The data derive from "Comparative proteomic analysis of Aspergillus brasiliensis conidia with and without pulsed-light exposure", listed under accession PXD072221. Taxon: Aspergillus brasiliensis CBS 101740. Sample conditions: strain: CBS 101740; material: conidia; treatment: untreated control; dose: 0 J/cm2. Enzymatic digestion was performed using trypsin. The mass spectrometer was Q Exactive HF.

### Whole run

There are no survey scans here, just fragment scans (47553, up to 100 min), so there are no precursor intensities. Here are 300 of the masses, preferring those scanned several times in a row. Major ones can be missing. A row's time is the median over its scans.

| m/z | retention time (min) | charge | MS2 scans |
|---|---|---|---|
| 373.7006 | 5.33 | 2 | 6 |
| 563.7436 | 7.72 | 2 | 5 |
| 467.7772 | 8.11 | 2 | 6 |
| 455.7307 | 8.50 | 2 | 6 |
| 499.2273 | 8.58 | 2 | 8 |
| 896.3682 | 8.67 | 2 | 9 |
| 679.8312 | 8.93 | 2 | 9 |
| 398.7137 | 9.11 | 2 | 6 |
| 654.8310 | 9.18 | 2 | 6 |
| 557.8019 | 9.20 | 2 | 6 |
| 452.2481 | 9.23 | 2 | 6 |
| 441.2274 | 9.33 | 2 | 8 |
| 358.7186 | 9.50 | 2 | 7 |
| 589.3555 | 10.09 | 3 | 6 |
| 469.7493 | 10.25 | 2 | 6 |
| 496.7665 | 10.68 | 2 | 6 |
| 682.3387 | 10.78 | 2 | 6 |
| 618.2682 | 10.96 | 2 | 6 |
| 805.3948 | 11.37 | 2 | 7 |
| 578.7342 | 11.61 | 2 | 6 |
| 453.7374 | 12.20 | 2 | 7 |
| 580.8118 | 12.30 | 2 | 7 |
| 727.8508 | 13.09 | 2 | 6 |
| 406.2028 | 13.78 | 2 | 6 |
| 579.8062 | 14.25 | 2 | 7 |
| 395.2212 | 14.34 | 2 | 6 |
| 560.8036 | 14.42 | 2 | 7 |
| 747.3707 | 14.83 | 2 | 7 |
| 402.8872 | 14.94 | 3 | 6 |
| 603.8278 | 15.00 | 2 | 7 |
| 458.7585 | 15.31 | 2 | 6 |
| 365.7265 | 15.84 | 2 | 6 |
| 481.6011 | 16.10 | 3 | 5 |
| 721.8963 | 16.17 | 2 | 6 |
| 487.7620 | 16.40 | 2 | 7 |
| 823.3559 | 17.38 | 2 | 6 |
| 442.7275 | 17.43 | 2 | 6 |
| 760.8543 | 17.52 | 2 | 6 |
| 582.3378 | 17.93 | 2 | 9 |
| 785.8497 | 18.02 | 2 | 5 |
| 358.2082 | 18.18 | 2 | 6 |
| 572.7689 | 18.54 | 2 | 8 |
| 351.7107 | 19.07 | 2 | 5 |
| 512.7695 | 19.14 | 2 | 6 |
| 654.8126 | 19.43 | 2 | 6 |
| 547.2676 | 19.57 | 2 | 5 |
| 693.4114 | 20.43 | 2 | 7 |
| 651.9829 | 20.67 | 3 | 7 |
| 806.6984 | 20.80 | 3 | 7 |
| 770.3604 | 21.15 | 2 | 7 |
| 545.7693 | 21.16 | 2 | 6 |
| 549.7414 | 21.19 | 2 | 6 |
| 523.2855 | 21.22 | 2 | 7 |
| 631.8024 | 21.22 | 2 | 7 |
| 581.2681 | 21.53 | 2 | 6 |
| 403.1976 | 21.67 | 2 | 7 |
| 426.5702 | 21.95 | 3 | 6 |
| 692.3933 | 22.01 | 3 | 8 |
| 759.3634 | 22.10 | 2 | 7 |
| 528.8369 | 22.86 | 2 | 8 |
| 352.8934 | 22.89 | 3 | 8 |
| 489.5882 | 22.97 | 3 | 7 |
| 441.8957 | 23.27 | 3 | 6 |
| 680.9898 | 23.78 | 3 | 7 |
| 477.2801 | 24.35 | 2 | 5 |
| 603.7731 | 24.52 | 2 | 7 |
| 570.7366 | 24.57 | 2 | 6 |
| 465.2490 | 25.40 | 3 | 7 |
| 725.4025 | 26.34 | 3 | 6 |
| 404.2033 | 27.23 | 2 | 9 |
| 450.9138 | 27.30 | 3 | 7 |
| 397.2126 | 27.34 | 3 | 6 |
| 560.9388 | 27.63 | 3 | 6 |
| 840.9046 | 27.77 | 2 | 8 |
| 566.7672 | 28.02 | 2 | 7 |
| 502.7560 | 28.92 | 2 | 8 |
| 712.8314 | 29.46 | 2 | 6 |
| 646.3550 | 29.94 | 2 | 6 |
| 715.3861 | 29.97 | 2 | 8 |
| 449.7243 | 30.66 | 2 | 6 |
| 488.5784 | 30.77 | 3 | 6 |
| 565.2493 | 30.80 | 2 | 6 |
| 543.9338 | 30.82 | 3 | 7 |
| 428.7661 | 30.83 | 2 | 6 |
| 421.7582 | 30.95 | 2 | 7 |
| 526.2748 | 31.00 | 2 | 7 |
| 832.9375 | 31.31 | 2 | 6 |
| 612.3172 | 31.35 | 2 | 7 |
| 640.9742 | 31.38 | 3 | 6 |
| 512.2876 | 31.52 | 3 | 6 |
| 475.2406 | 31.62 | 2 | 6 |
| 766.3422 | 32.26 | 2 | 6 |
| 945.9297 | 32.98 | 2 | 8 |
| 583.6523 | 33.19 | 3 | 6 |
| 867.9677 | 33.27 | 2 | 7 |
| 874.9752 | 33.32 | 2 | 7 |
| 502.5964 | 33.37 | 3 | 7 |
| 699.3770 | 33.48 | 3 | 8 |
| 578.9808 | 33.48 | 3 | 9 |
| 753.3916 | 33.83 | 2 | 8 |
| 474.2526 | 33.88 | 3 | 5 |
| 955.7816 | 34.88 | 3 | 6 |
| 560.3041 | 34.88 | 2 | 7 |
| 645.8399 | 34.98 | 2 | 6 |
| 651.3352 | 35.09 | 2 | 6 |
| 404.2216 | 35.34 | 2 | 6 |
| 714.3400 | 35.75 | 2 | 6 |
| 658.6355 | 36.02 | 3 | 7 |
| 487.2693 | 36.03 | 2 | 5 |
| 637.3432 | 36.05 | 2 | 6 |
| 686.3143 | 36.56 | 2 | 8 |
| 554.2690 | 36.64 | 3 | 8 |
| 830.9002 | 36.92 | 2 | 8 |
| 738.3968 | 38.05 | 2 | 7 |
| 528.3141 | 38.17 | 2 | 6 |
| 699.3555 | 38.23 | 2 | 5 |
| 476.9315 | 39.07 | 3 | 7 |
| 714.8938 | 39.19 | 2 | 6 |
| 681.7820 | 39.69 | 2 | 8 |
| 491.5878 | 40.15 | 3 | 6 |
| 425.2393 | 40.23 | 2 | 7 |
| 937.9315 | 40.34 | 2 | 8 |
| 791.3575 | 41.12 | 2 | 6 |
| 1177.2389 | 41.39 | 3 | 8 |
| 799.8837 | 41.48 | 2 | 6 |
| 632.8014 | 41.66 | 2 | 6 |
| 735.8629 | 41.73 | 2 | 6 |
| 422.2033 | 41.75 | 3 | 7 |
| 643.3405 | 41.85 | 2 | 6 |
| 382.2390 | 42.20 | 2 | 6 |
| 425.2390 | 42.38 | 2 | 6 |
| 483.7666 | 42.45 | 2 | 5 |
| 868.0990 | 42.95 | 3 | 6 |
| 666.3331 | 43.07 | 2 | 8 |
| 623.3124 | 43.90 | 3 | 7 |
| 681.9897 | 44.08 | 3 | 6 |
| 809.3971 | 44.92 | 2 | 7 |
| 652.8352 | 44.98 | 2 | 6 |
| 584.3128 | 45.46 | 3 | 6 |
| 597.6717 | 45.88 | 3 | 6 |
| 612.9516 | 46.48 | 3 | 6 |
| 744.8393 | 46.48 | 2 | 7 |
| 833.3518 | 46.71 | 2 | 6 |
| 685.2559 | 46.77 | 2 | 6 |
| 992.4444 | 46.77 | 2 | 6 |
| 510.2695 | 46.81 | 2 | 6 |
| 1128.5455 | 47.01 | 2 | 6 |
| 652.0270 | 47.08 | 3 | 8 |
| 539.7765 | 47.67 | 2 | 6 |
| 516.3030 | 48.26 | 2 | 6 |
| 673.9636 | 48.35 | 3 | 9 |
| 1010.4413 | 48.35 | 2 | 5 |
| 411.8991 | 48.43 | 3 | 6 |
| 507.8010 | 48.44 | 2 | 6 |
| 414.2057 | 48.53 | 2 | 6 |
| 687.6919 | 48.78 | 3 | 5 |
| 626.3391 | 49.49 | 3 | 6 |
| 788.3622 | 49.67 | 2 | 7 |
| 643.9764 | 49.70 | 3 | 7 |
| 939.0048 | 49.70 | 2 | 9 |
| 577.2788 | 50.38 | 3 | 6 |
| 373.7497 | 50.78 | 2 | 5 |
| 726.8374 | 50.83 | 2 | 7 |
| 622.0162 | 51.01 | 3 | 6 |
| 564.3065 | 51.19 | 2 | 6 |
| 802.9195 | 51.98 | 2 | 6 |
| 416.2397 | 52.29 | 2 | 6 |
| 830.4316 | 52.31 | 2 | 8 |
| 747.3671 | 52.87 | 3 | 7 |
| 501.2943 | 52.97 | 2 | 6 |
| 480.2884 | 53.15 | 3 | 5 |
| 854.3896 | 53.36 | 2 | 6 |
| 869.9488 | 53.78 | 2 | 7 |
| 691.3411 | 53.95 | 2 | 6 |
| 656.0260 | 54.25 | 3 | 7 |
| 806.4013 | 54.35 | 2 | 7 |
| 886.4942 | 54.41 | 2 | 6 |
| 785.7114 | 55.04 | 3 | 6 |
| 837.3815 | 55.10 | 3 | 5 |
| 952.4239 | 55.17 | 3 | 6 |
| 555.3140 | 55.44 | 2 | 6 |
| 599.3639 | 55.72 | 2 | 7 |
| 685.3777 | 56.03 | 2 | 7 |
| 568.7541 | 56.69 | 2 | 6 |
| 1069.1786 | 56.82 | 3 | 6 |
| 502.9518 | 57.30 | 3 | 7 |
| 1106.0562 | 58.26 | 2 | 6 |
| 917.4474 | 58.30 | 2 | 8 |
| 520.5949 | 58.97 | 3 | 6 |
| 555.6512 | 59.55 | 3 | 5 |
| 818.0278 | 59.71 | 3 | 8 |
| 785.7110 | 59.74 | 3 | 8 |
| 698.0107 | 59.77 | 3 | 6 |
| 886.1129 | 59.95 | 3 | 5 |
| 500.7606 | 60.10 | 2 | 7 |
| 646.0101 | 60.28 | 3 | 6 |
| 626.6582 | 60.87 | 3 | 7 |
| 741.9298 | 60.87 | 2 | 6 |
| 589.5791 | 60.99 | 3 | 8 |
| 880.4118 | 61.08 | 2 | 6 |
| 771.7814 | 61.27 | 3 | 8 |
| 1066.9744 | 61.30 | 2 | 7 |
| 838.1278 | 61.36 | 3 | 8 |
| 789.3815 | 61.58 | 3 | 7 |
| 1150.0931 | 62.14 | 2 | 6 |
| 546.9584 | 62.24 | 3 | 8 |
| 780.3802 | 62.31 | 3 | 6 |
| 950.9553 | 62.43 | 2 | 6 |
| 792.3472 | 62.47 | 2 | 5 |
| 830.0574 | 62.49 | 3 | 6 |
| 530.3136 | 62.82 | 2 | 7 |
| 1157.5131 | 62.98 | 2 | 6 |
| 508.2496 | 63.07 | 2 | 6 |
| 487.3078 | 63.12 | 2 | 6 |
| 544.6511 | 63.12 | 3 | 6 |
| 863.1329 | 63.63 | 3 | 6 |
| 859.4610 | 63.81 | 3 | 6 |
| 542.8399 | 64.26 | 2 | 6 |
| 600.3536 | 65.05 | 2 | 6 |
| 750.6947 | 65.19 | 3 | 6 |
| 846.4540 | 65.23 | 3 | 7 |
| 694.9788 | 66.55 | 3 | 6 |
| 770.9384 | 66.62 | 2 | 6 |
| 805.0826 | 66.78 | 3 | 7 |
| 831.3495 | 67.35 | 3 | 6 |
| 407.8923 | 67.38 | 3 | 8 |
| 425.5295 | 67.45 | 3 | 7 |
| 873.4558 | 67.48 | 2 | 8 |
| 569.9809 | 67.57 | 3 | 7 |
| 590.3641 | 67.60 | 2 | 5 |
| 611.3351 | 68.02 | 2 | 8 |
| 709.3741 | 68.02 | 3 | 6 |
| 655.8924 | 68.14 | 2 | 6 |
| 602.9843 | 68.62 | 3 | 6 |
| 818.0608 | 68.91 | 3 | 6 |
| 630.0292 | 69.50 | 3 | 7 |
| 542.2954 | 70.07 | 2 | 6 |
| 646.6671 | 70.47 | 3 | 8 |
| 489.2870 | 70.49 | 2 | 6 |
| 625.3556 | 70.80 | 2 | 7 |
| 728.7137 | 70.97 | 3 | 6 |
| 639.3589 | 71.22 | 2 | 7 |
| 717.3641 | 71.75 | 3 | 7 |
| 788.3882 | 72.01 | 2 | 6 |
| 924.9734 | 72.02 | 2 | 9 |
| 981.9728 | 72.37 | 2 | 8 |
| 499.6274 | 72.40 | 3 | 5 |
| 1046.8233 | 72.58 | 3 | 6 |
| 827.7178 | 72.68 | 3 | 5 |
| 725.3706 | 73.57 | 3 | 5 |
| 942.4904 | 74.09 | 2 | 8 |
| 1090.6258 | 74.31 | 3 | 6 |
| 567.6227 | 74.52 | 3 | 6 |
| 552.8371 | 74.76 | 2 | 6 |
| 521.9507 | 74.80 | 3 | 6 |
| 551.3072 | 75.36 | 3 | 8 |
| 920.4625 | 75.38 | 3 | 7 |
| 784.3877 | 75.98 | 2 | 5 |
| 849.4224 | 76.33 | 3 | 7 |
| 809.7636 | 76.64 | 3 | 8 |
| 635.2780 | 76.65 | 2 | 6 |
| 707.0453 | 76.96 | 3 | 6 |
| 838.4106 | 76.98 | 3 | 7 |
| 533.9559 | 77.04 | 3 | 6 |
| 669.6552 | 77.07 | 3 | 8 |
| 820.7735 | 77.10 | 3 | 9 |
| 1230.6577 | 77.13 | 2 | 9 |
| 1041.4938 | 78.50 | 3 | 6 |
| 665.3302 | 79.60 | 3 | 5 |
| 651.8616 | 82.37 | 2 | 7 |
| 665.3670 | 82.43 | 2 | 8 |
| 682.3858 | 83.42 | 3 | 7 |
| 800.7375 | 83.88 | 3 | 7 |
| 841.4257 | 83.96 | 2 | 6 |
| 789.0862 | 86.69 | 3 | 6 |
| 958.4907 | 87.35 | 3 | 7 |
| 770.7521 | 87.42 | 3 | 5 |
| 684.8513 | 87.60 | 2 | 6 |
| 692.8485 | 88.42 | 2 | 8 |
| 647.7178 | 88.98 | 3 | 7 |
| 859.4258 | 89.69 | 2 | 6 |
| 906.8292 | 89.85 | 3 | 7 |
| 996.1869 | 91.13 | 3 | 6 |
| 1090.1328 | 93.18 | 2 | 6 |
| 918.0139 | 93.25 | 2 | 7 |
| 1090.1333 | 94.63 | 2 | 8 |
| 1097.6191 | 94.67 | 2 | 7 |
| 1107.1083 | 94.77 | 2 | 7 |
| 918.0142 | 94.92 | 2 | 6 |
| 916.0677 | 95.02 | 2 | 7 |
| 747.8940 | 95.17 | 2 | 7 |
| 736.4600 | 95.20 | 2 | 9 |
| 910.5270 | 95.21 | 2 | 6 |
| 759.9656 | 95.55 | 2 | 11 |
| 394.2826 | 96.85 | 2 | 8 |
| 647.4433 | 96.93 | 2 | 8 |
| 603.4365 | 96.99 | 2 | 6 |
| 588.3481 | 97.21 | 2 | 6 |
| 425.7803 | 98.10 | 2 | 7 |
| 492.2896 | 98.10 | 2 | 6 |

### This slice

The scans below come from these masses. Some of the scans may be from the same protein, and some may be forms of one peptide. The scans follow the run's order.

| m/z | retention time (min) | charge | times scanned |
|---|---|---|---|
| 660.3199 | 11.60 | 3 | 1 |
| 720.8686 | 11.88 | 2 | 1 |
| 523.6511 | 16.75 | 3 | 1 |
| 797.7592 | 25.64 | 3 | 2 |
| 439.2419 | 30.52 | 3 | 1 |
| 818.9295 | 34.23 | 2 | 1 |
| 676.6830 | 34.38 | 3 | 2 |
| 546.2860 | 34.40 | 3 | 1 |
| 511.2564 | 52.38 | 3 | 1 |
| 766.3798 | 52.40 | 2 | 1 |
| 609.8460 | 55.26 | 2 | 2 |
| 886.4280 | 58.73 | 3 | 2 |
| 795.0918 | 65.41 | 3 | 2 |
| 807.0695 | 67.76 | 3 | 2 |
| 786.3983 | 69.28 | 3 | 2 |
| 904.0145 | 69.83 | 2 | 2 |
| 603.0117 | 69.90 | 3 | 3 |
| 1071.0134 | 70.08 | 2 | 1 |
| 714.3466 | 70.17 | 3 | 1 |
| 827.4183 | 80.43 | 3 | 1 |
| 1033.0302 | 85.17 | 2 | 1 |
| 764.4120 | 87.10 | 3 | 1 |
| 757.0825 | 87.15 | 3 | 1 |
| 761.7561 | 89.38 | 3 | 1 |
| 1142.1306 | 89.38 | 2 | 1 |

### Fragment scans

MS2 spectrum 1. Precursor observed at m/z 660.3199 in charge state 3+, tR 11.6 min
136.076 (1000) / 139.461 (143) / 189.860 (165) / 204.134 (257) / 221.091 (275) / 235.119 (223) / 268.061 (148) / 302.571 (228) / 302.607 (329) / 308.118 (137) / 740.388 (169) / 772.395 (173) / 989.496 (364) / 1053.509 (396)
Interpretation: YGTNPHQKPASAFM(ox)TQGK
Match confidence: 60%
Close rivals: another sequence or form (confidence 40%)
Fragment assignments:
136.076 (1000) [Imm-Y] / 139.461 (143) [none] / 189.860 (165) [none] / 204.134 (257) [y2] / 221.091 (275) [b2] / 235.119 (223) [internal PH] / 268.061 (148) [none] / 302.571 (228) [none] / 302.607 (329) [none] / 308.118 (137) [none] / 740.388 (169) [y14-64^2] / 772.395 (173) [y14^2] / 989.496 (364) [none] / 1053.509 (396) [y10]

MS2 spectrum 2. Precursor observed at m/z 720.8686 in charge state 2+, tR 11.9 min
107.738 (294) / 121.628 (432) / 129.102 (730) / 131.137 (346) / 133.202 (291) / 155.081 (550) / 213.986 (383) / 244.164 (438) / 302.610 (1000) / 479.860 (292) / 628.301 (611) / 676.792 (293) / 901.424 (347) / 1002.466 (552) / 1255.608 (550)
Interpretation: GKPGVTVAQDDEPK
Match confidence: 90%
Close rivals: none
Fragment assignments:
107.738 (294) [none] / 121.628 (432) [none] / 129.102 (730) [y1-18] / 131.137 (346) [none] / 133.202 (291) [none] / 155.081 (550) [none] / 213.986 (383) [none] / 244.164 (438) [y2] / 302.610 (1000) [none] / 479.860 (292) [none] / 628.301 (611) [y12^2] / 676.792 (293) [none] / 901.424 (347) [y8] / 1002.466 (552) [y9] / 1255.608 (550) [y12]

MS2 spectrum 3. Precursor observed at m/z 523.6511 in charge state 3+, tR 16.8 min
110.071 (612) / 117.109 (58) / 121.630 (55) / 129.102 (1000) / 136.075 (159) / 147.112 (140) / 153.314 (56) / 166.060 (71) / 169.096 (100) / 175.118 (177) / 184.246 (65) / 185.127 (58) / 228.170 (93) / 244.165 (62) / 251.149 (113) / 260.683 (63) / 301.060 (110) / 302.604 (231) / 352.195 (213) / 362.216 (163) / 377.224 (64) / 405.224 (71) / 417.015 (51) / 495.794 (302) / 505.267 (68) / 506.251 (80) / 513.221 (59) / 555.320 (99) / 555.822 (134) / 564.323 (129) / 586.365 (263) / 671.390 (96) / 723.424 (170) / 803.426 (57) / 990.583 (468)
Interpretation: VKTLHPAVHGGILAR
Match confidence: 90%
Close rivals: none
Fragment assignments:
110.071 (612) [Imm-H] / 117.109 (58) [none] / 121.630 (55) [none] / 129.102 (1000) [none] / 136.075 (159) [none] / 147.112 (140) [none] / 153.314 (56) [none] / 166.060 (71) [none] / 169.096 (100) [internal PA] / 175.118 (177) [y1] / 184.246 (65) [none] / 185.127 (58) [internal LA] / 228.170 (93) [b2] / 244.165 (62) [none] / 251.149 (113) [internal LH] / 260.683 (63) [none] / 301.060 (110) [none] / 302.604 (231) [none] / 352.195 (213) [internal TLH] / 362.216 (163) [y7^2] / 377.224 (64) [none] / 405.224 (71) [internal HPAV] / 417.015 (51) [none] / 495.794 (302) [y10^2] / 505.267 (68) [none] / 506.251 (80) [none] / 513.221 (59) [none] / 555.320 (99) [none] / 555.822 (134) [none] / 564.323 (129) [y11^2] / 586.365 (263) [y6] / 671.390 (96) [y13^2] / 723.424 (170) [y7] / 803.426 (57) [none] / 990.583 (468) [y10]

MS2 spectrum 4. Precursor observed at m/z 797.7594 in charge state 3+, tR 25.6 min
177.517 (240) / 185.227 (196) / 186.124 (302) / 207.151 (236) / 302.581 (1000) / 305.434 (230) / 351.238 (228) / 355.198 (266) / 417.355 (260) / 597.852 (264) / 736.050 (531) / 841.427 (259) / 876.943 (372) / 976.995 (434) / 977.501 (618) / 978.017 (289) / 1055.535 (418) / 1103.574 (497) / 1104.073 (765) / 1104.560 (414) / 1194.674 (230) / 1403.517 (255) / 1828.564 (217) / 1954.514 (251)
Interpretation: GKPGVTVAQDDEPKNLNPDKLR
Match confidence: 60%
Close rivals: another sequence or form (confidence 40%)
Fragment assignments:
177.517 (240) [none] / 185.227 (196) [none] / 186.124 (302) [b2] / 207.151 (236) [none] / 302.581 (1000) [none] / 305.434 (230) [none] / 351.238 (228) [none] / 355.198 (266) [internal EPK] / 417.355 (260) [none] / 597.852 (264) [y10^2] / 736.050 (531) [y20^3] / 841.427 (259) [y14^2] / 876.943 (372) [y15^2] / 976.995 (434) [y17^2] / 977.501 (618) [y17^2+i] / 978.017 (289) [none] / 1055.535 (418) [none] / 1103.574 (497) [y20^2] / 1104.073 (765) [y20^2+i] / 1104.560 (414) [none] / 1194.674 (230) [y10] / 1403.517 (255) [none] / 1828.564 (217) [none] / 1954.514 (251) [none]

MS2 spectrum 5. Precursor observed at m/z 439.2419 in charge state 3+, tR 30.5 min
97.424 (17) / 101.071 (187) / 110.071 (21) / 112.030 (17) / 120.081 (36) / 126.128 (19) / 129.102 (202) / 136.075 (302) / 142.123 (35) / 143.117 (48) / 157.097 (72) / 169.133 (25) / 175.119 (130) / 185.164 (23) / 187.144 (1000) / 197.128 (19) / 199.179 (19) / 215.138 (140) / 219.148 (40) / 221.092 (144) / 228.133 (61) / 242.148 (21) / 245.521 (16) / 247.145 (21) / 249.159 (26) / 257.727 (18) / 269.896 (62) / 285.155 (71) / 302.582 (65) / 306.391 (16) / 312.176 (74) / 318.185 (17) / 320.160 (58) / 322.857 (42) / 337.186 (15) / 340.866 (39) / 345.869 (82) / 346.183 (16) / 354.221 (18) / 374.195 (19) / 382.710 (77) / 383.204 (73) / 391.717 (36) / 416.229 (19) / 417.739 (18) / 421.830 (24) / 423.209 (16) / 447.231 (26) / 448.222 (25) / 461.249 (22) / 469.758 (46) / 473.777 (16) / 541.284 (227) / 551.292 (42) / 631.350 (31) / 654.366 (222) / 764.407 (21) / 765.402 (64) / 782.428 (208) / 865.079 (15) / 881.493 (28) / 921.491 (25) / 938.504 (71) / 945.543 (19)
Interpretation: TLYGVQLTQHR
Match confidence: 99%
Close rivals: none
Fragment assignments:
97.424 (17) [none] / 101.071 (187) [Imm-Q] / 110.071 (21) [Imm-H] / 112.030 (17) [none] / 120.081 (36) [none] / 126.128 (19) [none] / 129.102 (202) [internal GV-28] / 136.075 (302) [Imm-Y] / 142.123 (35) [none] / 143.117 (48) [none] / 157.097 (72) [internal GV] / 169.133 (25) [none] / 175.119 (130) [y1] / 185.164 (23) [none] / 187.144 (1000) [a2] / 197.128 (19) [b2-18] / 199.179 (19) [none] / 215.138 (140) [b2] / 219.148 (40) [none] / 221.092 (144) [internal YG] / 228.133 (61) [internal VQ] / 242.148 (21) [internal QL] / 245.521 (16) [none] / 247.145 (21) [none] / 249.159 (26) [none] / 257.727 (18) [none] / 269.896 (62) [none] / 285.155 (71) [internal GVQ] / 302.582 (65) [none] / 306.391 (16) [none] / 312.176 (74) [y2] / 318.185 (17) [none] / 320.160 (58) [internal YGV] / 322.857 (42) [none] / 337.186 (15) [none] / 340.866 (39) [none] / 345.869 (82) [none] / 346.183 (16) [none] / 354.221 (18) [none] / 374.195 (19) [none] / 382.710 (77) [y6-18^2] / 383.204 (73) [y6-17^2] / 391.717 (36) [y6^2] / 416.229 (19) [none] / 417.739 (18) [none] / 421.830 (24) [none] / 423.209 (16) [y3-17] / 447.231 (26) [none] / 448.222 (25) [none] / 461.249 (22) [y8-17^2] / 469.758 (46) [y8^2] / 473.777 (16) [none] / 541.284 (227) [y4] / 551.292 (42) [y9^2] / 631.350 (31) [none] / 654.366 (222) [y5] / 764.407 (21) [y6-18] / 765.402 (64) [y6-17] / 782.428 (208) [y6] / 865.079 (15) [none] / 881.493 (28) [y7] / 921.491 (25) [y8-17] / 938.504 (71) [y8] / 945.543 (19) [none]

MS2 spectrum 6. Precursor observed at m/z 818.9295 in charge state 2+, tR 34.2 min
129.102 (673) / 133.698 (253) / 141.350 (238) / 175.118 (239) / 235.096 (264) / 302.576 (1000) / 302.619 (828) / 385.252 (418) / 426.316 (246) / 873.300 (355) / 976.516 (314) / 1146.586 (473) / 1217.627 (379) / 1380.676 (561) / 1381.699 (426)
Interpretation: KQYAGNGEQYLPLR
Match confidence: 90%
Close rivals: none
Fragment assignments:
129.102 (673) [none] / 133.698 (253) [none] / 141.350 (238) [none] / 175.118 (239) [y1] / 235.096 (264) [none] / 302.576 (1000) [none] / 302.619 (828) [none] / 385.252 (418) [y3] / 426.316 (246) [none] / 873.300 (355) [none] / 976.516 (314) [none] / 1146.586 (473) [y10] / 1217.627 (379) [y11] / 1380.676 (561) [y12] / 1381.699 (426) [none]

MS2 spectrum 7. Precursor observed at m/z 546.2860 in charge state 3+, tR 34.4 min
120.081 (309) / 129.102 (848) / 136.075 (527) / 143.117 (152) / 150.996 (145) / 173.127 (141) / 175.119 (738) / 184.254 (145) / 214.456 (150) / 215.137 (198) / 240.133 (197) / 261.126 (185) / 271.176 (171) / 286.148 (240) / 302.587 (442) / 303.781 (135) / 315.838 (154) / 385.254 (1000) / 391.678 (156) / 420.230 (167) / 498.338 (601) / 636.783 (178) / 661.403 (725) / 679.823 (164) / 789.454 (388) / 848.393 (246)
Interpretation: KQYAGNGEQYLPLR
Match confidence: 90%
Close rivals: none
Fragment assignments:
120.081 (309) [none] / 129.102 (848) [none] / 136.075 (527) [Imm-Y] / 143.117 (152) [none] / 150.996 (145) [none] / 173.127 (141) [none] / 175.119 (738) [y1] / 184.254 (145) [none] / 214.456 (150) [none] / 215.137 (198) [none] / 240.133 (197) [b2-17] / 261.126 (185) [none] / 271.176 (171) [y2-17] / 286.148 (240) [none] / 302.587 (442) [none] / 303.781 (135) [none] / 315.838 (154) [none] / 385.254 (1000) [y3] / 391.678 (156) [none] / 420.230 (167) [b3] / 498.338 (601) [y4] / 636.783 (178) [none] / 661.403 (725) [y5] / 679.823 (164) [none] / 789.454 (388) [y6] / 848.393 (246) [b8]

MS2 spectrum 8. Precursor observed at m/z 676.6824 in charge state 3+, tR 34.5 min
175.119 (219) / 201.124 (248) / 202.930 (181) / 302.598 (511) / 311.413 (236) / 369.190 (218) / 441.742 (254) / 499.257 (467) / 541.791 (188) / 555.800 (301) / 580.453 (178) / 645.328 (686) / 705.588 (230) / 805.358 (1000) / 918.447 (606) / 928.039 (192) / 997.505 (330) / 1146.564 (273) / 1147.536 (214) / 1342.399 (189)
Interpretation: RPDKSNAIDLLC(cam)SGQTPR
Match confidence: 90%
Close rivals: none
Fragment assignments:
175.119 (219) [y1] / 201.124 (248) [none] / 202.930 (181) [none] / 302.598 (511) [none] / 311.413 (236) [none] / 369.190 (218) [b3] / 441.742 (254) [b8^2] / 499.257 (467) [b9^2] / 541.791 (188) [none] / 555.800 (301) [b10^2] / 580.453 (178) [none] / 645.328 (686) [y6] / 705.588 (230) [none] / 805.358 (1000) [y7] / 918.447 (606) [y8] / 928.039 (192) [none] / 997.505 (330) [b9] / 1146.564 (273) [y10] / 1147.536 (214) [none] / 1342.399 (189) [none]

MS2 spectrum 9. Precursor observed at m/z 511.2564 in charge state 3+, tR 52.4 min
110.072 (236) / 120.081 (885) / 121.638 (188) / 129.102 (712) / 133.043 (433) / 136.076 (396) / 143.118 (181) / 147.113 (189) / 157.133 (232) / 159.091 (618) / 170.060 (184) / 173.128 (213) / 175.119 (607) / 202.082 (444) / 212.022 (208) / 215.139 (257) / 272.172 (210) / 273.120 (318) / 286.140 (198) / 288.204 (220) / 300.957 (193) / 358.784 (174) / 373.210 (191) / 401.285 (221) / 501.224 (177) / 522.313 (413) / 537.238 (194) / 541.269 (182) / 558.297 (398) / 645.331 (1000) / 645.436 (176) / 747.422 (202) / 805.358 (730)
Against scan 8, the neutral mass is about 496.28 Da lighter. Recurring here: scan 8's y1, y6 and y7. Moved by the same mass: that scan's b9 to 501.224 (b5 here).
Interpretation: SNAIDLLC(cam)SGQTPR
Match confidence: 99%
Close rivals: none
Fragment assignments:
110.072 (236) [none] / 120.081 (885) [none] / 121.638 (188) [none] / 129.102 (712) [none] / 133.043 (433) [Imm-C(cam)] / 136.076 (396) [none] / 143.118 (181) [none] / 147.113 (189) [none] / 157.133 (232) [none] / 159.091 (618) [none] / 170.060 (184) [none] / 173.128 (213) [none] / 175.119 (607) [y1] / 202.082 (444) [b2] / 212.022 (208) [none] / 215.139 (257) [none] / 272.172 (210) [y2] / 273.120 (318) [b3] / 286.140 (198) [none] / 288.204 (220) [none] / 300.957 (193) [none] / 358.784 (174) [none] / 373.210 (191) [none] / 401.285 (221) [none] / 501.224 (177) [b5] / 522.313 (413) [none] / 537.238 (194) [none] / 541.269 (182) [y5-17] / 558.297 (398) [y5] / 645.331 (1000) [y6] / 645.436 (176) [none] / 747.422 (202) [none] / 805.358 (730) [y7]

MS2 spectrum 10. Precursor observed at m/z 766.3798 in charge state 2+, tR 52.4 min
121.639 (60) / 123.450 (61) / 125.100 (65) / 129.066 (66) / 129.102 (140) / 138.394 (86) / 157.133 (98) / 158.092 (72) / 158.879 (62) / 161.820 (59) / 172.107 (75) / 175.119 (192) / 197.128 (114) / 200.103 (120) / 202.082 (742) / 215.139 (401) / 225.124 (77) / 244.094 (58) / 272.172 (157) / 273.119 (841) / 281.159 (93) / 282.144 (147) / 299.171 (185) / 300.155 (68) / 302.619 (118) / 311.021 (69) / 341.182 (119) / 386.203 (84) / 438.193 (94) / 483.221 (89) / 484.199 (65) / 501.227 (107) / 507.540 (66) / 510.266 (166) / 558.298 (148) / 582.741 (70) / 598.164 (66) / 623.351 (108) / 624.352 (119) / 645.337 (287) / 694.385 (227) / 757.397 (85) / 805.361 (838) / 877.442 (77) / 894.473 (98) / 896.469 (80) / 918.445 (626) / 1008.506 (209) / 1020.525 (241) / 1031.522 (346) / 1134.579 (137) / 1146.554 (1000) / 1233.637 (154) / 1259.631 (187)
Same neutral mass as scan 9, in a different charge state and at about the same time. The peaks in common include scan 9's b2, b3, b5, y1, y2, y5, y6 and y7.
Interpretation: SNAIDLLC(cam)SGQTPR
Match confidence: 99%
Close rivals: none
Fragment assignments:
121.639 (60) [none] / 123.450 (61) [none] / 125.100 (65) [none] / 129.066 (66) [none] / 129.102 (140) [none] / 138.394 (86) [none] / 157.133 (98) [none] / 158.092 (72) [y1-17] / 158.879 (62) [none] / 161.820 (59) [none] / 172.107 (75) [none] / 175.119 (192) [y1] / 197.128 (114) [none] / 200.103 (120) [none] / 202.082 (742) [b2] / 215.139 (401) [none] / 225.124 (77) [none] / 244.094 (58) [none] / 272.172 (157) [y2] / 273.119 (841) [b3] / 281.159 (93) [none] / 282.144 (147) [none] / 299.171 (185) [internal NAI] / 300.155 (68) [internal AID] / 302.619 (118) [none] / 311.021 (69) [none] / 341.182 (119) [none] / 386.203 (84) [b4] / 438.193 (94) [none] / 483.221 (89) [b5-18] / 484.199 (65) [b5-17] / 501.227 (107) [b5] / 507.540 (66) [none] / 510.266 (166) [none] / 558.298 (148) [y5] / 582.741 (70) [none] / 598.164 (66) [none] / 623.351 (108) [none] / 624.352 (119) [none] / 645.337 (287) [y6] / 694.385 (227) [none] / 757.397 (85) [none] / 805.361 (838) [y7] / 877.442 (77) [none] / 894.473 (98) [none] / 896.469 (80) [none] / 918.445 (626) [y8] / 1008.506 (209) [none] / 1020.525 (241) [none] / 1031.522 (346) [y9] / 1134.579 (137) [none] / 1146.554 (1000) [y10] / 1233.637 (154) [none] / 1259.631 (187) [y11]

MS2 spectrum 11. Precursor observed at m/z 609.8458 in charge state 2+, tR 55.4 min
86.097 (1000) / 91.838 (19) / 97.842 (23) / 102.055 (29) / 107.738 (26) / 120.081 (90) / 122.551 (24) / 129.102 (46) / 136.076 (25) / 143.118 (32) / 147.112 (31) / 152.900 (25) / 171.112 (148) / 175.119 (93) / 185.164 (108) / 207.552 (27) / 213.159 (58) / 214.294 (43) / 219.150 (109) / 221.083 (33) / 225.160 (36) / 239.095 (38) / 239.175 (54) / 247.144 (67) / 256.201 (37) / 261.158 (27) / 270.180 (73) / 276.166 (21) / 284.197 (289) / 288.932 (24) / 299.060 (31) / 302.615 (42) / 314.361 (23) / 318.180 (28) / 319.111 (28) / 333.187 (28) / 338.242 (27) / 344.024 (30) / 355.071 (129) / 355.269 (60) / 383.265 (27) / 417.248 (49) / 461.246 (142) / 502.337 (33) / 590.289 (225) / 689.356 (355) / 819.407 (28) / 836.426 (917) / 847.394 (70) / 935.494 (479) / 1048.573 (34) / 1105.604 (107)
Interpretation: LGIVFVEQGTR
Match confidence: 99%
Close rivals: none
Fragment assignments:
86.097 (1000) [Imm-L/I] / 91.838 (19) [none] / 97.842 (23) [none] / 102.055 (29) [Imm-E] / 107.738 (26) [none] / 120.081 (90) [Imm-F] / 122.551 (24) [none] / 129.102 (46) [none] / 136.076 (25) [none] / 143.118 (32) [a2] / 147.112 (31) [none] / 152.900 (25) [none] / 171.112 (148) [b2] / 175.119 (93) [y1] / 185.164 (108) [internal IV-28] / 207.552 (27) [none] / 213.159 (58) [internal IV] / 214.294 (43) [none] / 219.150 (109) [internal VF-28] / 221.083 (33) [none] / 225.160 (36) [none] / 239.095 (38) [none] / 239.175 (54) [none] / 247.144 (67) [internal VF] / 256.201 (37) [a3] / 261.158 (27) [none] / 270.180 (73) [internal GIV] / 276.166 (21) [y2] / 284.197 (289) [b3] / 288.932 (24) [none] / 299.060 (31) [none] / 302.615 (42) [none] / 314.361 (23) [none] / 318.180 (28) [none] / 319.111 (28) [none] / 333.187 (28) [y3] / 338.242 (27) [none] / 344.024 (30) [none] / 355.071 (129) [none] / 355.269 (60) [a4] / 383.265 (27) [b4] / 417.248 (49) [internal GIVF] / 461.246 (142) [y4] / 502.337 (33) [none] / 590.289 (225) [y5] / 689.356 (355) [y6] / 819.407 (28) [none] / 836.426 (917) [y7] / 847.394 (70) [none] / 935.494 (479) [y8] / 1048.573 (34) [y9] / 1105.604 (107) [y10]

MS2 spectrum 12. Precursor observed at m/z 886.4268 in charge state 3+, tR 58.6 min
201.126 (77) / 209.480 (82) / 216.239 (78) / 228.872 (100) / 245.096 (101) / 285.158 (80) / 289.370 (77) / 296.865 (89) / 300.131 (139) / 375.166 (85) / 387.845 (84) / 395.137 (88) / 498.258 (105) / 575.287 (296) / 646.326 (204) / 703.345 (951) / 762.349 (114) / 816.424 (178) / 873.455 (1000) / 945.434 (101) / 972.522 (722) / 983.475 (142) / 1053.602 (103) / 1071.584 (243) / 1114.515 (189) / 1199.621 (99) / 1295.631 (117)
Interpretation: YTQSNSVC(cam)YALNGQVVGLGAGQQSR
Match confidence: 90%
Close rivals: none
Fragment assignments:
201.126 (77) [none] / 209.480 (82) [none] / 216.239 (78) [none] / 228.872 (100) [none] / 245.096 (101) [none] / 285.158 (80) [none] / 289.370 (77) [none] / 296.865 (89) [none] / 300.131 (139) [internal NGQ] / 375.166 (85) [b3-18] / 387.845 (84) [none] / 395.137 (88) [internal C(cam)YA] / 498.258 (105) [none] / 575.287 (296) [y5] / 646.326 (204) [y6] / 703.345 (951) [y7] / 762.349 (114) [b7-18] / 816.424 (178) [y8] / 873.455 (1000) [y9] / 945.434 (101) [none] / 972.522 (722) [y10] / 983.475 (142) [none] / 1053.602 (103) [none] / 1071.584 (243) [y11] / 1114.515 (189) [none] / 1199.621 (99) [y12] / 1295.631 (117) [none]

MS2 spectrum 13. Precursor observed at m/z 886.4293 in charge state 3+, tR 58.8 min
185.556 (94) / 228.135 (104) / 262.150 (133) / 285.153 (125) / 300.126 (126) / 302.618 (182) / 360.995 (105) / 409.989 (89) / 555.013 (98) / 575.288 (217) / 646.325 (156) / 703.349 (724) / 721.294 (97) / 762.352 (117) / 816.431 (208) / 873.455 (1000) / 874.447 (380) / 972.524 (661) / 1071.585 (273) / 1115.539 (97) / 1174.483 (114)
The same precursor as scan 12 and at about the same time. Recurring here: that scan's y5, y6, y7, y8, y9, y10 and y11.
Interpretation: YTQSNSVC(cam)YALNGQVVGLGAGQQSR
Match confidence: 90%
Close rivals: none
Fragment assignments:
185.556 (94) [none] / 228.135 (104) [internal LN] / 262.150 (133) [y2] / 285.153 (125) [internal LNG] / 300.126 (126) [none] / 302.618 (182) [none] / 360.995 (105) [none] / 409.989 (89) [none] / 555.013 (98) [none] / 575.288 (217) [y5] / 646.325 (156) [y6] / 703.349 (724) [y7] / 721.294 (97) [none] / 762.352 (117) [none] / 816.431 (208) [y8] / 873.455 (1000) [y9] / 874.447 (380) [none] / 972.524 (661) [y10] / 1071.585 (273) [y11] / 1115.539 (97) [none] / 1174.483 (114) [b10]

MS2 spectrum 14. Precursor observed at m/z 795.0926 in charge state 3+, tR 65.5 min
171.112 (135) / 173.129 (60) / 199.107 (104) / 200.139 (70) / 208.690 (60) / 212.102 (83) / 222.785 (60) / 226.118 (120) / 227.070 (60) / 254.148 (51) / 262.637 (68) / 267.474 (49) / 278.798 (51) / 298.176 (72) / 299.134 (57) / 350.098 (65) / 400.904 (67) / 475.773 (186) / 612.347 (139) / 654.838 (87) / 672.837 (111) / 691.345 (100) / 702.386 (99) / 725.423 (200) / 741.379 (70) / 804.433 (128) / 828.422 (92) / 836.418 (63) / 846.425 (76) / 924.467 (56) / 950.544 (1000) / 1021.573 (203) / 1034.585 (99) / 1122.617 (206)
Interpretation: TPVGSFLGSLSSQTAPQLGSHAIK
Match confidence: 90%
Close rivals: none
Fragment assignments:
171.112 (135) [a2] / 173.129 (60) [none] / 199.107 (104) [b2] / 200.139 (70) [none] / 208.690 (60) [none] / 212.102 (83) [none] / 222.785 (60) [none] / 226.118 (120) [internal PQ] / 227.070 (60) [none] / 254.148 (51) [internal PVG] / 262.637 (68) [none] / 267.474 (49) [none] / 278.798 (51) [none] / 298.176 (72) [b3] / 299.134 (57) [none] / 350.098 (65) [none] / 400.904 (67) [none] / 475.773 (186) [y9^2] / 612.347 (139) [y6] / 654.838 (87) [none] / 672.837 (111) [none] / 691.345 (100) [none] / 702.386 (99) [b7] / 725.423 (200) [y7] / 741.379 (70) [b8-18] / 804.433 (128) [y16-17^2] / 828.422 (92) [b9-18] / 836.418 (63) [none] / 846.425 (76) [b9] / 924.467 (56) [none] / 950.544 (1000) [y9] / 1021.573 (203) [y10] / 1034.585 (99) [none] / 1122.617 (206) [y11]

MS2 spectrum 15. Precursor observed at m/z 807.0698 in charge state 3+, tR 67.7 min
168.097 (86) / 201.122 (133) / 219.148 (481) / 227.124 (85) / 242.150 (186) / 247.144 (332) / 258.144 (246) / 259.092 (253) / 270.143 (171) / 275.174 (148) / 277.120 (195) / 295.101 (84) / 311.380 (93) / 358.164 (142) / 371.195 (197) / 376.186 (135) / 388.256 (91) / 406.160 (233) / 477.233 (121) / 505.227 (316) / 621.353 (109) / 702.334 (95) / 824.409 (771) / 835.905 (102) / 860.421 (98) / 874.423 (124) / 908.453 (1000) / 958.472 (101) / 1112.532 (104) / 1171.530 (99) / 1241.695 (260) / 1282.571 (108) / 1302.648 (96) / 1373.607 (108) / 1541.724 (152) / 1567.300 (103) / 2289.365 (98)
Interpretation: VFEEVPAPFTQEERDAWLQK
Match confidence: 90%
Close rivals: none
Fragment assignments:
168.097 (86) [none] / 201.122 (133) [none] / 219.148 (481) [a2] / 227.124 (85) [none] / 242.150 (186) [internal LQ] / 247.144 (332) [b2] / 258.144 (246) [y2-17] / 259.092 (253) [internal EE] / 270.143 (171) [none] / 275.174 (148) [y2] / 277.120 (195) [internal FE] / 295.101 (84) [none] / 311.380 (93) [none] / 358.164 (142) [none] / 371.195 (197) [none] / 376.186 (135) [b3] / 388.256 (91) [y3] / 406.160 (233) [internal FEE] / 477.233 (121) [a4] / 505.227 (316) [b4] / 621.353 (109) [none] / 702.334 (95) [none] / 824.409 (771) [y13^2] / 835.905 (102) [none] / 860.421 (98) [none] / 874.423 (124) [none] / 908.453 (1000) [y15^2] / 958.472 (101) [none] / 1112.532 (104) [none] / 1171.530 (99) [none] / 1241.695 (260) [none] / 1282.571 (108) [none] / 1302.648 (96) [y10] / 1373.607 (108) [none] / 1541.724 (152) [none] / 1567.300 (103) [none] / 2289.365 (98) [none]

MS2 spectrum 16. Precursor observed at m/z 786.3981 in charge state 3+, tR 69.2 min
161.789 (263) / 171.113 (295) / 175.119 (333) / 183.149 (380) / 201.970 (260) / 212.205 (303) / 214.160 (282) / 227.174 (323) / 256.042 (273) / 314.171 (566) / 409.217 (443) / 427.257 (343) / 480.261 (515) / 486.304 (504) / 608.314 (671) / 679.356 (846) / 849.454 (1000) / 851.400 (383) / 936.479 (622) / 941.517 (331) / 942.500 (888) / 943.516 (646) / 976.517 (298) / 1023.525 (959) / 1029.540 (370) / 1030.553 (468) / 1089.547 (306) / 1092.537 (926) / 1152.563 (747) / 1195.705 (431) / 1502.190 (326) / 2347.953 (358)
Interpretation: KVYMVDDIAGIESSGLAQAYAR
Match confidence: 99%
Close rivals: none
Fragment assignments:
161.789 (263) [none] / 171.113 (295) [internal GI] / 175.119 (333) [y1] / 183.149 (380) [none] / 201.970 (260) [none] / 212.205 (303) [none] / 214.160 (282) [none] / 227.174 (323) [none] / 256.042 (273) [none] / 314.171 (566) [none] / 409.217 (443) [y3] / 427.257 (343) [none] / 480.261 (515) [y4] / 486.304 (504) [none] / 608.314 (671) [y5] / 679.356 (846) [y6] / 849.454 (1000) [y8] / 851.400 (383) [b7] / 936.479 (622) [y9] / 941.517 (331) [none] / 942.500 (888) [none] / 943.516 (646) [none] / 976.517 (298) [none] / 1023.525 (959) [y10] / 1029.540 (370) [none] / 1030.553 (468) [none] / 1089.547 (306) [none] / 1092.537 (926) [b10] / 1152.563 (747) [y11] / 1195.705 (431) [none] / 1502.190 (326) [none] / 2347.953 (358) [none]

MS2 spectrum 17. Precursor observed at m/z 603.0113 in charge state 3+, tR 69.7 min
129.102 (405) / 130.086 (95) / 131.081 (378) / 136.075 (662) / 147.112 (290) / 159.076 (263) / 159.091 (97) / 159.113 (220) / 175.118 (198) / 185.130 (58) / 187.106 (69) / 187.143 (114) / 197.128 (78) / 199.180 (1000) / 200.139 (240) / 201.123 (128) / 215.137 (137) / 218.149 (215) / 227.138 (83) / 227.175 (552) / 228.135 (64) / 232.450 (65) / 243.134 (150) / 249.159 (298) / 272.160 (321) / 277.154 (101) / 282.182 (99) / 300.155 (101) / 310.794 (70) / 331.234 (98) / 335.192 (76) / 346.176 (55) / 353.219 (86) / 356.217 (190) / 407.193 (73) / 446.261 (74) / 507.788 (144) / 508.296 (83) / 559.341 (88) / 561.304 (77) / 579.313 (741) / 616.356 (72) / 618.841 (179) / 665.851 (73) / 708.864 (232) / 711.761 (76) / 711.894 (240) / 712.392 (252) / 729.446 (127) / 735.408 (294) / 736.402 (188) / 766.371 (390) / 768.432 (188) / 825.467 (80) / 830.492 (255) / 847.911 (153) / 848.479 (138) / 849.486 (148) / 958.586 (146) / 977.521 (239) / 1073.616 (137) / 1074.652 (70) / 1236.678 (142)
Interpretation: SAILSVYDKTGLLDLAK
Match confidence: 99%
Close rivals: none
Fragment assignments:
129.102 (405) [y1-18] / 130.086 (95) [y1-17] / 131.081 (378) [a2] / 136.075 (662) [Imm-Y] / 147.112 (290) [y1] / 159.076 (263) [b2] / 159.091 (97) [none] / 159.113 (220) [none] / 175.118 (198) [none] / 185.130 (58) [none] / 187.106 (69) [none] / 187.143 (114) [none] / 197.128 (78) [none] / 199.180 (1000) [none] / 200.139 (240) [y2-18] / 201.123 (128) [y2-17] / 215.137 (137) [none] / 218.149 (215) [y2] / 227.138 (83) [none] / 227.175 (552) [none] / 228.135 (64) [none] / 232.450 (65) [none] / 243.134 (150) [none] / 249.159 (298) [none] / 272.160 (321) [b3] / 277.154 (101) [none] / 282.182 (99) [none] / 300.155 (101) [internal DLA] / 310.794 (70) [none] / 331.234 (98) [y3] / 335.192 (76) [none] / 346.176 (55) [none] / 353.219 (86) [none] / 356.217 (190) [y7-18^2] / 407.193 (73) [internal YDK] / 446.261 (74) [y4] / 507.788 (144) [none] / 508.296 (83) [none] / 559.341 (88) [y5] / 561.304 (77) [none] / 579.313 (741) [none] / 616.356 (72) [none] / 618.841 (179) [y11^2] / 665.851 (73) [none] / 708.864 (232) [none] / 711.761 (76) [none] / 711.894 (240) [y13^2] / 712.392 (252) [y13^2+i] / 729.446 (127) [y7] / 735.408 (294) [none] / 736.402 (188) [none] / 766.371 (390) [none] / 768.432 (188) [y14^2] / 825.467 (80) [none] / 830.492 (255) [y8] / 847.911 (153) [none] / 848.479 (138) [none] / 849.486 (148) [none] / 958.586 (146) [y9] / 977.521 (239) [b9] / 1073.616 (137) [y10] / 1074.652 (70) [none] / 1236.678 (142) [y11]

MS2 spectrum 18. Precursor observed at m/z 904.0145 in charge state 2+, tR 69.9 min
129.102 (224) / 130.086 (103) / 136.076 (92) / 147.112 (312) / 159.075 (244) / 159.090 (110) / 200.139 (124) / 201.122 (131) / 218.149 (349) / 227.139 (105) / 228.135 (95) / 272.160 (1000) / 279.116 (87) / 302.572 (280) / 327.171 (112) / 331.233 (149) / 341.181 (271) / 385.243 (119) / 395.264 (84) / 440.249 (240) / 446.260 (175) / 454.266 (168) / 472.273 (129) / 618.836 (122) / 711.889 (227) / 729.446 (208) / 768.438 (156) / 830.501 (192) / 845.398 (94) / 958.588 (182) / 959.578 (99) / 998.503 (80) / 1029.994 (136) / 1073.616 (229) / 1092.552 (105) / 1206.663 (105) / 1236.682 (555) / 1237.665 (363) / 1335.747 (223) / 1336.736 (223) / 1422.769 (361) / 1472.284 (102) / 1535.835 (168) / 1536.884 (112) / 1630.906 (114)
The same neutral mass as scan 17, in a different charge state and at about the same time. Recurring here: that scan's y7, y8, y9, y10, y11, y11^2, y13^2 and y14^2.
Interpretation: SAILSVYDKTGLLDLAK
Match confidence: 99%
Close rivals: none
Fragment assignments:
129.102 (224) [y1-18] / 130.086 (103) [y1-17] / 136.076 (92) [Imm-Y] / 147.112 (312) [y1] / 159.075 (244) [b2] / 159.090 (110) [none] / 200.139 (124) [y2-18] / 201.122 (131) [y2-17] / 218.149 (349) [y2] / 227.139 (105) [none] / 228.135 (95) [none] / 272.160 (1000) [b3] / 279.116 (87) [none] / 302.572 (280) [none] / 327.171 (112) [none] / 331.233 (149) [y3] / 341.181 (271) [none] / 385.243 (119) [b4] / 395.264 (84) [none] / 440.249 (240) [none] / 446.260 (175) [y4] / 454.266 (168) [b5-18] / 472.273 (129) [b5] / 618.836 (122) [y11^2] / 711.889 (227) [y13^2] / 729.446 (208) [y7] / 768.438 (156) [y14^2] / 830.501 (192) [y8] / 845.398 (94) [none] / 958.588 (182) [y9] / 959.578 (99) [none] / 998.503 (80) [none] / 1029.994 (136) [none] / 1073.616 (229) [y10] / 1092.552 (105) [none] / 1206.663 (105) [none] / 1236.682 (555) [y11] / 1237.665 (363) [none] / 1335.747 (223) [y12] / 1336.736 (223) [none] / 1422.769 (361) [y13] / 1472.284 (102) [none] / 1535.835 (168) [none] / 1536.884 (112) [none] / 1630.906 (114) [none]

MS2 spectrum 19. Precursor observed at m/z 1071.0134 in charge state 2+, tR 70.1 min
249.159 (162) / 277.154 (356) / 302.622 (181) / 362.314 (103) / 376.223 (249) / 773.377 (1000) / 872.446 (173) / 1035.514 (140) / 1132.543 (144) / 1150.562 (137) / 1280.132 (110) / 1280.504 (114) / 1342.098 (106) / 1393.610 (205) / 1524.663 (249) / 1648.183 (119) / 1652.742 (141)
Interpretation: YLVLQMDENYVPAAEETR
Match confidence: 90%
Close rivals: none
Fragment assignments:
249.159 (162) [a2] / 277.154 (356) [b2] / 302.622 (181) [none] / 362.314 (103) [none] / 376.223 (249) [b3] / 773.377 (1000) [y7] / 872.446 (173) [y8] / 1035.514 (140) [y9] / 1132.543 (144) [none] / 1150.562 (137) [none] / 1280.132 (110) [none] / 1280.504 (114) [none] / 1342.098 (106) [none] / 1393.610 (205) [y12] / 1524.663 (249) [y13] / 1648.183 (119) [none] / 1652.742 (141) [none]

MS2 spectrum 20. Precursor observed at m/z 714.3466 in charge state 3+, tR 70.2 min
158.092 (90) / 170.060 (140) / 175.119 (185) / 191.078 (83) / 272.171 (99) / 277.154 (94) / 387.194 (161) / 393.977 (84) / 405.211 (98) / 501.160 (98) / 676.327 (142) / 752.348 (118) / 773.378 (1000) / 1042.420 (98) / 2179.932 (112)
Interpretation: YLVLQMDENYVPAAEETR
Match confidence: 90%
Close rivals: none
Fragment assignments:
158.092 (90) [y1-17] / 170.060 (140) [none] / 175.119 (185) [y1] / 191.078 (83) [none] / 272.171 (99) [none] / 277.154 (94) [b2] / 387.194 (161) [y7^2] / 393.977 (84) [none] / 405.211 (98) [y3] / 501.160 (98) [none] / 676.327 (142) [y6] / 752.348 (118) [none] / 773.378 (1000) [y7] / 1042.420 (98) [none] / 2179.932 (112) [none]

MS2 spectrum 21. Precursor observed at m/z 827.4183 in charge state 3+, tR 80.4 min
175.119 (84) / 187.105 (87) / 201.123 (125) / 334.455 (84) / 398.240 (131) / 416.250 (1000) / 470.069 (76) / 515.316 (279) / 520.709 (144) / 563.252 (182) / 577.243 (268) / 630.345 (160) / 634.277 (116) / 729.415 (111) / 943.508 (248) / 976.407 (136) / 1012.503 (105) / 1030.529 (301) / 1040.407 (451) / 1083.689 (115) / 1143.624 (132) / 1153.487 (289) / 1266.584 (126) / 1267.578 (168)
Interpretation: GADRM(ox)SSFGDILALSDVVDVPTAK
Match confidence: 90%
Close rivals: none
Fragment assignments:
175.119 (84) [none] / 187.105 (87) [none] / 201.123 (125) [y2-17] / 334.455 (84) [none] / 398.240 (131) [y4-18] / 416.250 (1000) [y4] / 470.069 (76) [none] / 515.316 (279) [y5] / 520.709 (144) [b10^2] / 563.252 (182) [none] / 577.243 (268) [b11^2] / 630.345 (160) [y6] / 634.277 (116) [none] / 729.415 (111) [y7] / 943.508 (248) [y9] / 976.407 (136) [b10-64] / 1012.503 (105) [none] / 1030.529 (301) [y10] / 1040.407 (451) [b10] / 1083.689 (115) [none] / 1143.624 (132) [y11] / 1153.487 (289) [b11] / 1266.584 (126) [b12] / 1267.578 (168) [b12+i]

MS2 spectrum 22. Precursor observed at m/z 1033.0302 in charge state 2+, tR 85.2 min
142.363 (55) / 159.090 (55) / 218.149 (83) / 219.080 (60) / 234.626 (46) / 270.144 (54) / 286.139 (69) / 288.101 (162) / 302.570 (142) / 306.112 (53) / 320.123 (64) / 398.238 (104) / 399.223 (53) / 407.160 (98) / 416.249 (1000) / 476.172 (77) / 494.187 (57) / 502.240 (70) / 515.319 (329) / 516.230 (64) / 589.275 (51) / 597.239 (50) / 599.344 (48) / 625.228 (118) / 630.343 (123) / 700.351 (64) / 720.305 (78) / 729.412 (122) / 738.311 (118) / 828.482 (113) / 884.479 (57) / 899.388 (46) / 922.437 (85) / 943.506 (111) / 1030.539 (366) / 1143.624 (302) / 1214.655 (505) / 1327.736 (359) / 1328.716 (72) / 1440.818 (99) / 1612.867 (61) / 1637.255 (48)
Against scan 21, this peptide measures about 415.19 Da lighter. Shared peaks include that scan's y4, y5, y6, y7, y9, y10 and y11. Shifted by that mass: that scan's b10 to 625.228 (b6 here), b11 to 738.311 (b7 here).
Interpretation: MSSFGDILALSDVVDVPTAK
Match confidence: 99%
Close rivals: none
Fragment assignments:
142.363 (55) [none] / 159.090 (55) [none] / 218.149 (83) [y2] / 219.080 (60) [b2] / 234.626 (46) [none] / 270.144 (54) [internal PTA] / 286.139 (69) [internal GDI] / 288.101 (162) [b3-18] / 302.570 (142) [none] / 306.112 (53) [b3] / 320.123 (64) [internal FGD] / 398.238 (104) [y4-18] / 399.223 (53) [y4-17] / 407.160 (98) [none] / 416.249 (1000) [y4] / 476.172 (77) [none] / 494.187 (57) [none] / 502.240 (70) [none] / 515.319 (329) [y5] / 516.230 (64) [none] / 589.275 (51) [none] / 597.239 (50) [none] / 599.344 (48) [none] / 625.228 (118) [b6] / 630.343 (123) [y6] / 700.351 (64) [none] / 720.305 (78) [b7-18] / 729.412 (122) [y7] / 738.311 (118) [b7] / 828.482 (113) [y8] / 884.479 (57) [none] / 899.388 (46) [none] / 922.437 (85) [b9] / 943.506 (111) [y9] / 1030.539 (366) [y10] / 1143.624 (302) [y11] / 1214.655 (505) [y12] / 1327.736 (359) [y13] / 1328.716 (72) [none] / 1440.818 (99) [y14] / 1612.867 (61) [y16] / 1637.255 (48) [none]

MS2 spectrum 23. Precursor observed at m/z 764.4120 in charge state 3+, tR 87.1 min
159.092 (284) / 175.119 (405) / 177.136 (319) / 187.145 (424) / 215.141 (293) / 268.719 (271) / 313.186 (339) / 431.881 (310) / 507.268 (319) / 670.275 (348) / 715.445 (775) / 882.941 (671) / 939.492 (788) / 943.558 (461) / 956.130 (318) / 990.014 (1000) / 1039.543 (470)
Interpretation: VNVTIEEAVEEIDIGGVTLLR + a sodium ion in place of a proton (+21.982 Da) (site open)
Match confidence: 40%
Close rivals: another sequence or form (confidence 60%)
Fragment assignments:
159.092 (284) [none] / 175.119 (405) [y1] / 177.136 (319) [none] / 187.145 (424) [internal TI-28] / 215.141 (293) [internal TI] / 268.719 (271) [none] / 313.186 (339) [b3] / 431.881 (310) [none] / 507.268 (319) [none] / 670.275 (348) [none] / 715.445 (775) [y7] / 882.941 (671) [y16^2] / 939.492 (788) [y17^2] / 943.558 (461) [y9] / 956.130 (318) [none] / 990.014 (1000) [y18^2] / 1039.543 (470) [y19^2]

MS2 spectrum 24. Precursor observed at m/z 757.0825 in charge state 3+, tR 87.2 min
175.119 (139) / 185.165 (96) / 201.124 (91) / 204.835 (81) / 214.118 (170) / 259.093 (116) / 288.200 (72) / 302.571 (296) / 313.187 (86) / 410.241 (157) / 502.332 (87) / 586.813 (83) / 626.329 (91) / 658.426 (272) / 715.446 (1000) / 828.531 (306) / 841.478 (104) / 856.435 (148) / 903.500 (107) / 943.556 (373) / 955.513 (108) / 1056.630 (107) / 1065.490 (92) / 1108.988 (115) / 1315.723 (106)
Interpretation: VNVTIEEAVEEIDIGGVTLLR
Match confidence: 99%
Close rivals: none
Fragment assignments:
175.119 (139) [y1] / 185.165 (96) [none] / 201.124 (91) [internal VT] / 204.835 (81) [none] / 214.118 (170) [b2] / 259.093 (116) [internal EE] / 288.200 (72) [y2] / 302.571 (296) [none] / 313.187 (86) [b3] / 410.241 (157) [none] / 502.332 (87) [y4] / 586.813 (83) [none] / 626.329 (91) [none] / 658.426 (272) [y6] / 715.446 (1000) [y7] / 828.531 (306) [y8] / 841.478 (104) [none] / 856.435 (148) [b8] / 903.500 (107) [none] / 943.556 (373) [y9] / 955.513 (108) [b9] / 1056.630 (107) [y10] / 1065.490 (92) [none] / 1108.988 (115) [none] / 1315.723 (106) [none]

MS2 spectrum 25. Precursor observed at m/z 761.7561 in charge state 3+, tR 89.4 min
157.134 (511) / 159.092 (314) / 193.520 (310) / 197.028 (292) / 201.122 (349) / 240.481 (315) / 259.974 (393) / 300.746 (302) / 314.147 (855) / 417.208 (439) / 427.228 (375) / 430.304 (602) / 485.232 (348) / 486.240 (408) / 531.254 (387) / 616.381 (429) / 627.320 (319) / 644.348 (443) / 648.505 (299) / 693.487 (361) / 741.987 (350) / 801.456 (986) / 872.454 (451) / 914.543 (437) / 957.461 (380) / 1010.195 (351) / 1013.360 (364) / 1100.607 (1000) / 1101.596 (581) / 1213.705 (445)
Interpretation: ALNGAPGYVNLLDALNAWALVK
Match confidence: 90%
Close rivals: none
Fragment assignments:
157.134 (511) [a2] / 159.092 (314) [Imm-W] / 193.520 (310) [none] / 197.028 (292) [none] / 201.122 (349) [none] / 240.481 (315) [none] / 259.974 (393) [none] / 300.746 (302) [none] / 314.147 (855) [none] / 417.208 (439) [none] / 427.228 (375) [b5] / 430.304 (602) [y4] / 485.232 (348) [none] / 486.240 (408) [none] / 531.254 (387) [internal PGYVN] / 616.381 (429) [y5] / 627.320 (319) [none] / 644.348 (443) [none] / 648.505 (299) [none] / 693.487 (361) [none] / 741.987 (350) [none] / 801.456 (986) [y7] / 872.454 (451) [none] / 914.543 (437) [y8] / 957.461 (380) [b10] / 1010.195 (351) [none] / 1013.360 (364) [none] / 1100.607 (1000) [y10] / 1101.596 (581) [none] / 1213.705 (445) [y11]

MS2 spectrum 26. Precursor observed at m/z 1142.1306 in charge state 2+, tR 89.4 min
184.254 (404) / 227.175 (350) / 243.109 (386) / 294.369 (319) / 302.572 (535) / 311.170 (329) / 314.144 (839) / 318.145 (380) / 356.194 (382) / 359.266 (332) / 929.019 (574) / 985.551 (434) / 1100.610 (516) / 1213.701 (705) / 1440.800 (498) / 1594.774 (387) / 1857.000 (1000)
Interpretation: ALNGAPGYVNLLDALNAWALVK
Match confidence: 90%
Close rivals: none
Fragment assignments:
184.254 (404) [none] / 227.175 (350) [internal LL] / 243.109 (386) [internal NGA] / 294.369 (319) [none] / 302.572 (535) [none] / 311.170 (329) [none] / 314.144 (839) [none] / 318.145 (380) [internal PGY] / 356.194 (382) [b4] / 359.266 (332) [y3] / 929.019 (574) [y17^2] / 985.551 (434) [none] / 1100.610 (516) [y10] / 1213.701 (705) [y11] / 1440.800 (498) [none] / 1594.774 (387) [none] / 1857.000 (1000) [none]

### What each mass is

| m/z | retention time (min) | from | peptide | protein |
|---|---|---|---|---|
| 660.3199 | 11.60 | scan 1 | YGTNPHQKPASAFM(ox)TQGK (uncertain) | MGS-like domain-containing protein (A0A1L9UI06), if the peptide is right |
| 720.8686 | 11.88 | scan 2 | GKPGVTVAQDDEPK | acetyl-CoA C-acetyltransferase (A0A1L9UIZ2) |
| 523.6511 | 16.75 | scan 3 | VKTLHPAVHGGILAR | MGS-like domain-containing protein (A0A1L9UI06) |
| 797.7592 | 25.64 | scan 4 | GKPGVTVAQDDEPKNLNPDKLR (uncertain) | acetyl-CoA C-acetyltransferase (A0A1L9UIZ2), if the peptide is right |
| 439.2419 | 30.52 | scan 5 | TLYGVQLTQHR | MGS-like domain-containing protein (A0A1L9UI06) |
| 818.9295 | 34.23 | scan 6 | KQYAGNGEQYLPLR | MGS-like domain-containing protein (A0A1L9UI06) |
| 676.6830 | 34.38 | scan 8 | RPDKSNAIDLLC(cam)SGQTPR | MGS-like domain-containing protein (A0A1L9UI06) |
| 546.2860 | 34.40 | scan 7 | KQYAGNGEQYLPLR | MGS-like domain-containing protein (A0A1L9UI06) |
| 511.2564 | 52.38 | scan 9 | SNAIDLLC(cam)SGQTPR | MGS-like domain-containing protein (A0A1L9UI06) |
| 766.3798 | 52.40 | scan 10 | SNAIDLLC(cam)SGQTPR | MGS-like domain-containing protein (A0A1L9UI06) |
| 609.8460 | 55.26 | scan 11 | LGIVFVEQGTR | MGS-like domain-containing protein (A0A1L9UI06) |
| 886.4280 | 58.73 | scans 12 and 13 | YTQSNSVC(cam)YALNGQVVGLGAGQQSR | MGS-like domain-containing protein (A0A1L9UI06) |
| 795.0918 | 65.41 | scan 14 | TPVGSFLGSLSSQTAPQLGSHAIK | acetyl-CoA C-acetyltransferase (A0A1L9UIZ2) |
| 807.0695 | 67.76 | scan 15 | VFEEVPAPFTQEERDAWLQK | MGS-like domain-containing protein (A0A1L9UI06) |
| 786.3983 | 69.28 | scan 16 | KVYMVDDIAGIESSGLAQAYAR | MGS-like domain-containing protein (A0A1L9UI06) |
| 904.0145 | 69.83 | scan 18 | SAILSVYDKTGLLDLAK | MGS-like domain-containing protein (A0A1L9UI06) |
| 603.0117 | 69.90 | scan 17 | SAILSVYDKTGLLDLAK | MGS-like domain-containing protein (A0A1L9UI06) |
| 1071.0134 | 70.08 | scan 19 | YLVLQMDENYVPAAEETR | MGS-like domain-containing protein (A0A1L9UI06) |
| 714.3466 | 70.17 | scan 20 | YLVLQMDENYVPAAEETR | MGS-like domain-containing protein (A0A1L9UI06) |
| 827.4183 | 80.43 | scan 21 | GADRM(ox)SSFGDILALSDVVDVPTAK | MGS-like domain-containing protein (A0A1L9UI06) |
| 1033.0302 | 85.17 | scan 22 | MSSFGDILALSDVVDVPTAK | MGS-like domain-containing protein (A0A1L9UI06) |
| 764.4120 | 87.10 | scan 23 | VNVTIEEAVEEIDIGGVTLLR plus a sodium ion in place of a proton (+21.982 Da), site not determined (only a guess) | MGS-like domain-containing protein (A0A1L9UI06), if the peptide is right |
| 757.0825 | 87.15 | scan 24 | VNVTIEEAVEEIDIGGVTLLR | MGS-like domain-containing protein (A0A1L9UI06) |
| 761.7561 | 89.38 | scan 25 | ALNGAPGYVNLLDALNAWALVK | MGS-like domain-containing protein (A0A1L9UI06) |
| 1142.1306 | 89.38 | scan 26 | ALNGAPGYVNLLDALNAWALVK | MGS-like domain-containing protein (A0A1L9UI06) |

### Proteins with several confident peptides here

- Scans 2 and 14: 2 peptides of acetyl-CoA C-acetyltransferase (ASPBRDRAFT_54834, A0A1L9UIZ2). These scans cover residues 15-38 and 213-226 of its 399 residues. Scan 4 may belong here too.
- Scans 3, 5, 6, 7, 8, 9, 10, 11, 12, 13, 15, 16, 17, 18, 19, 20, 21, 22, 24, 25 and 26: 15 peptides of MGS-like domain-containing protein (ASPBRDRAFT_44222, A0A1L9UI06). These scans cover residues 6-22, 65-79, 113-133, 192-205, 228-249, 283-304, 307-330, 361-389, 429-453, 486-503, 514-533 and 581-591 of its 595 residues. Scans 1 and 23 may belong here too.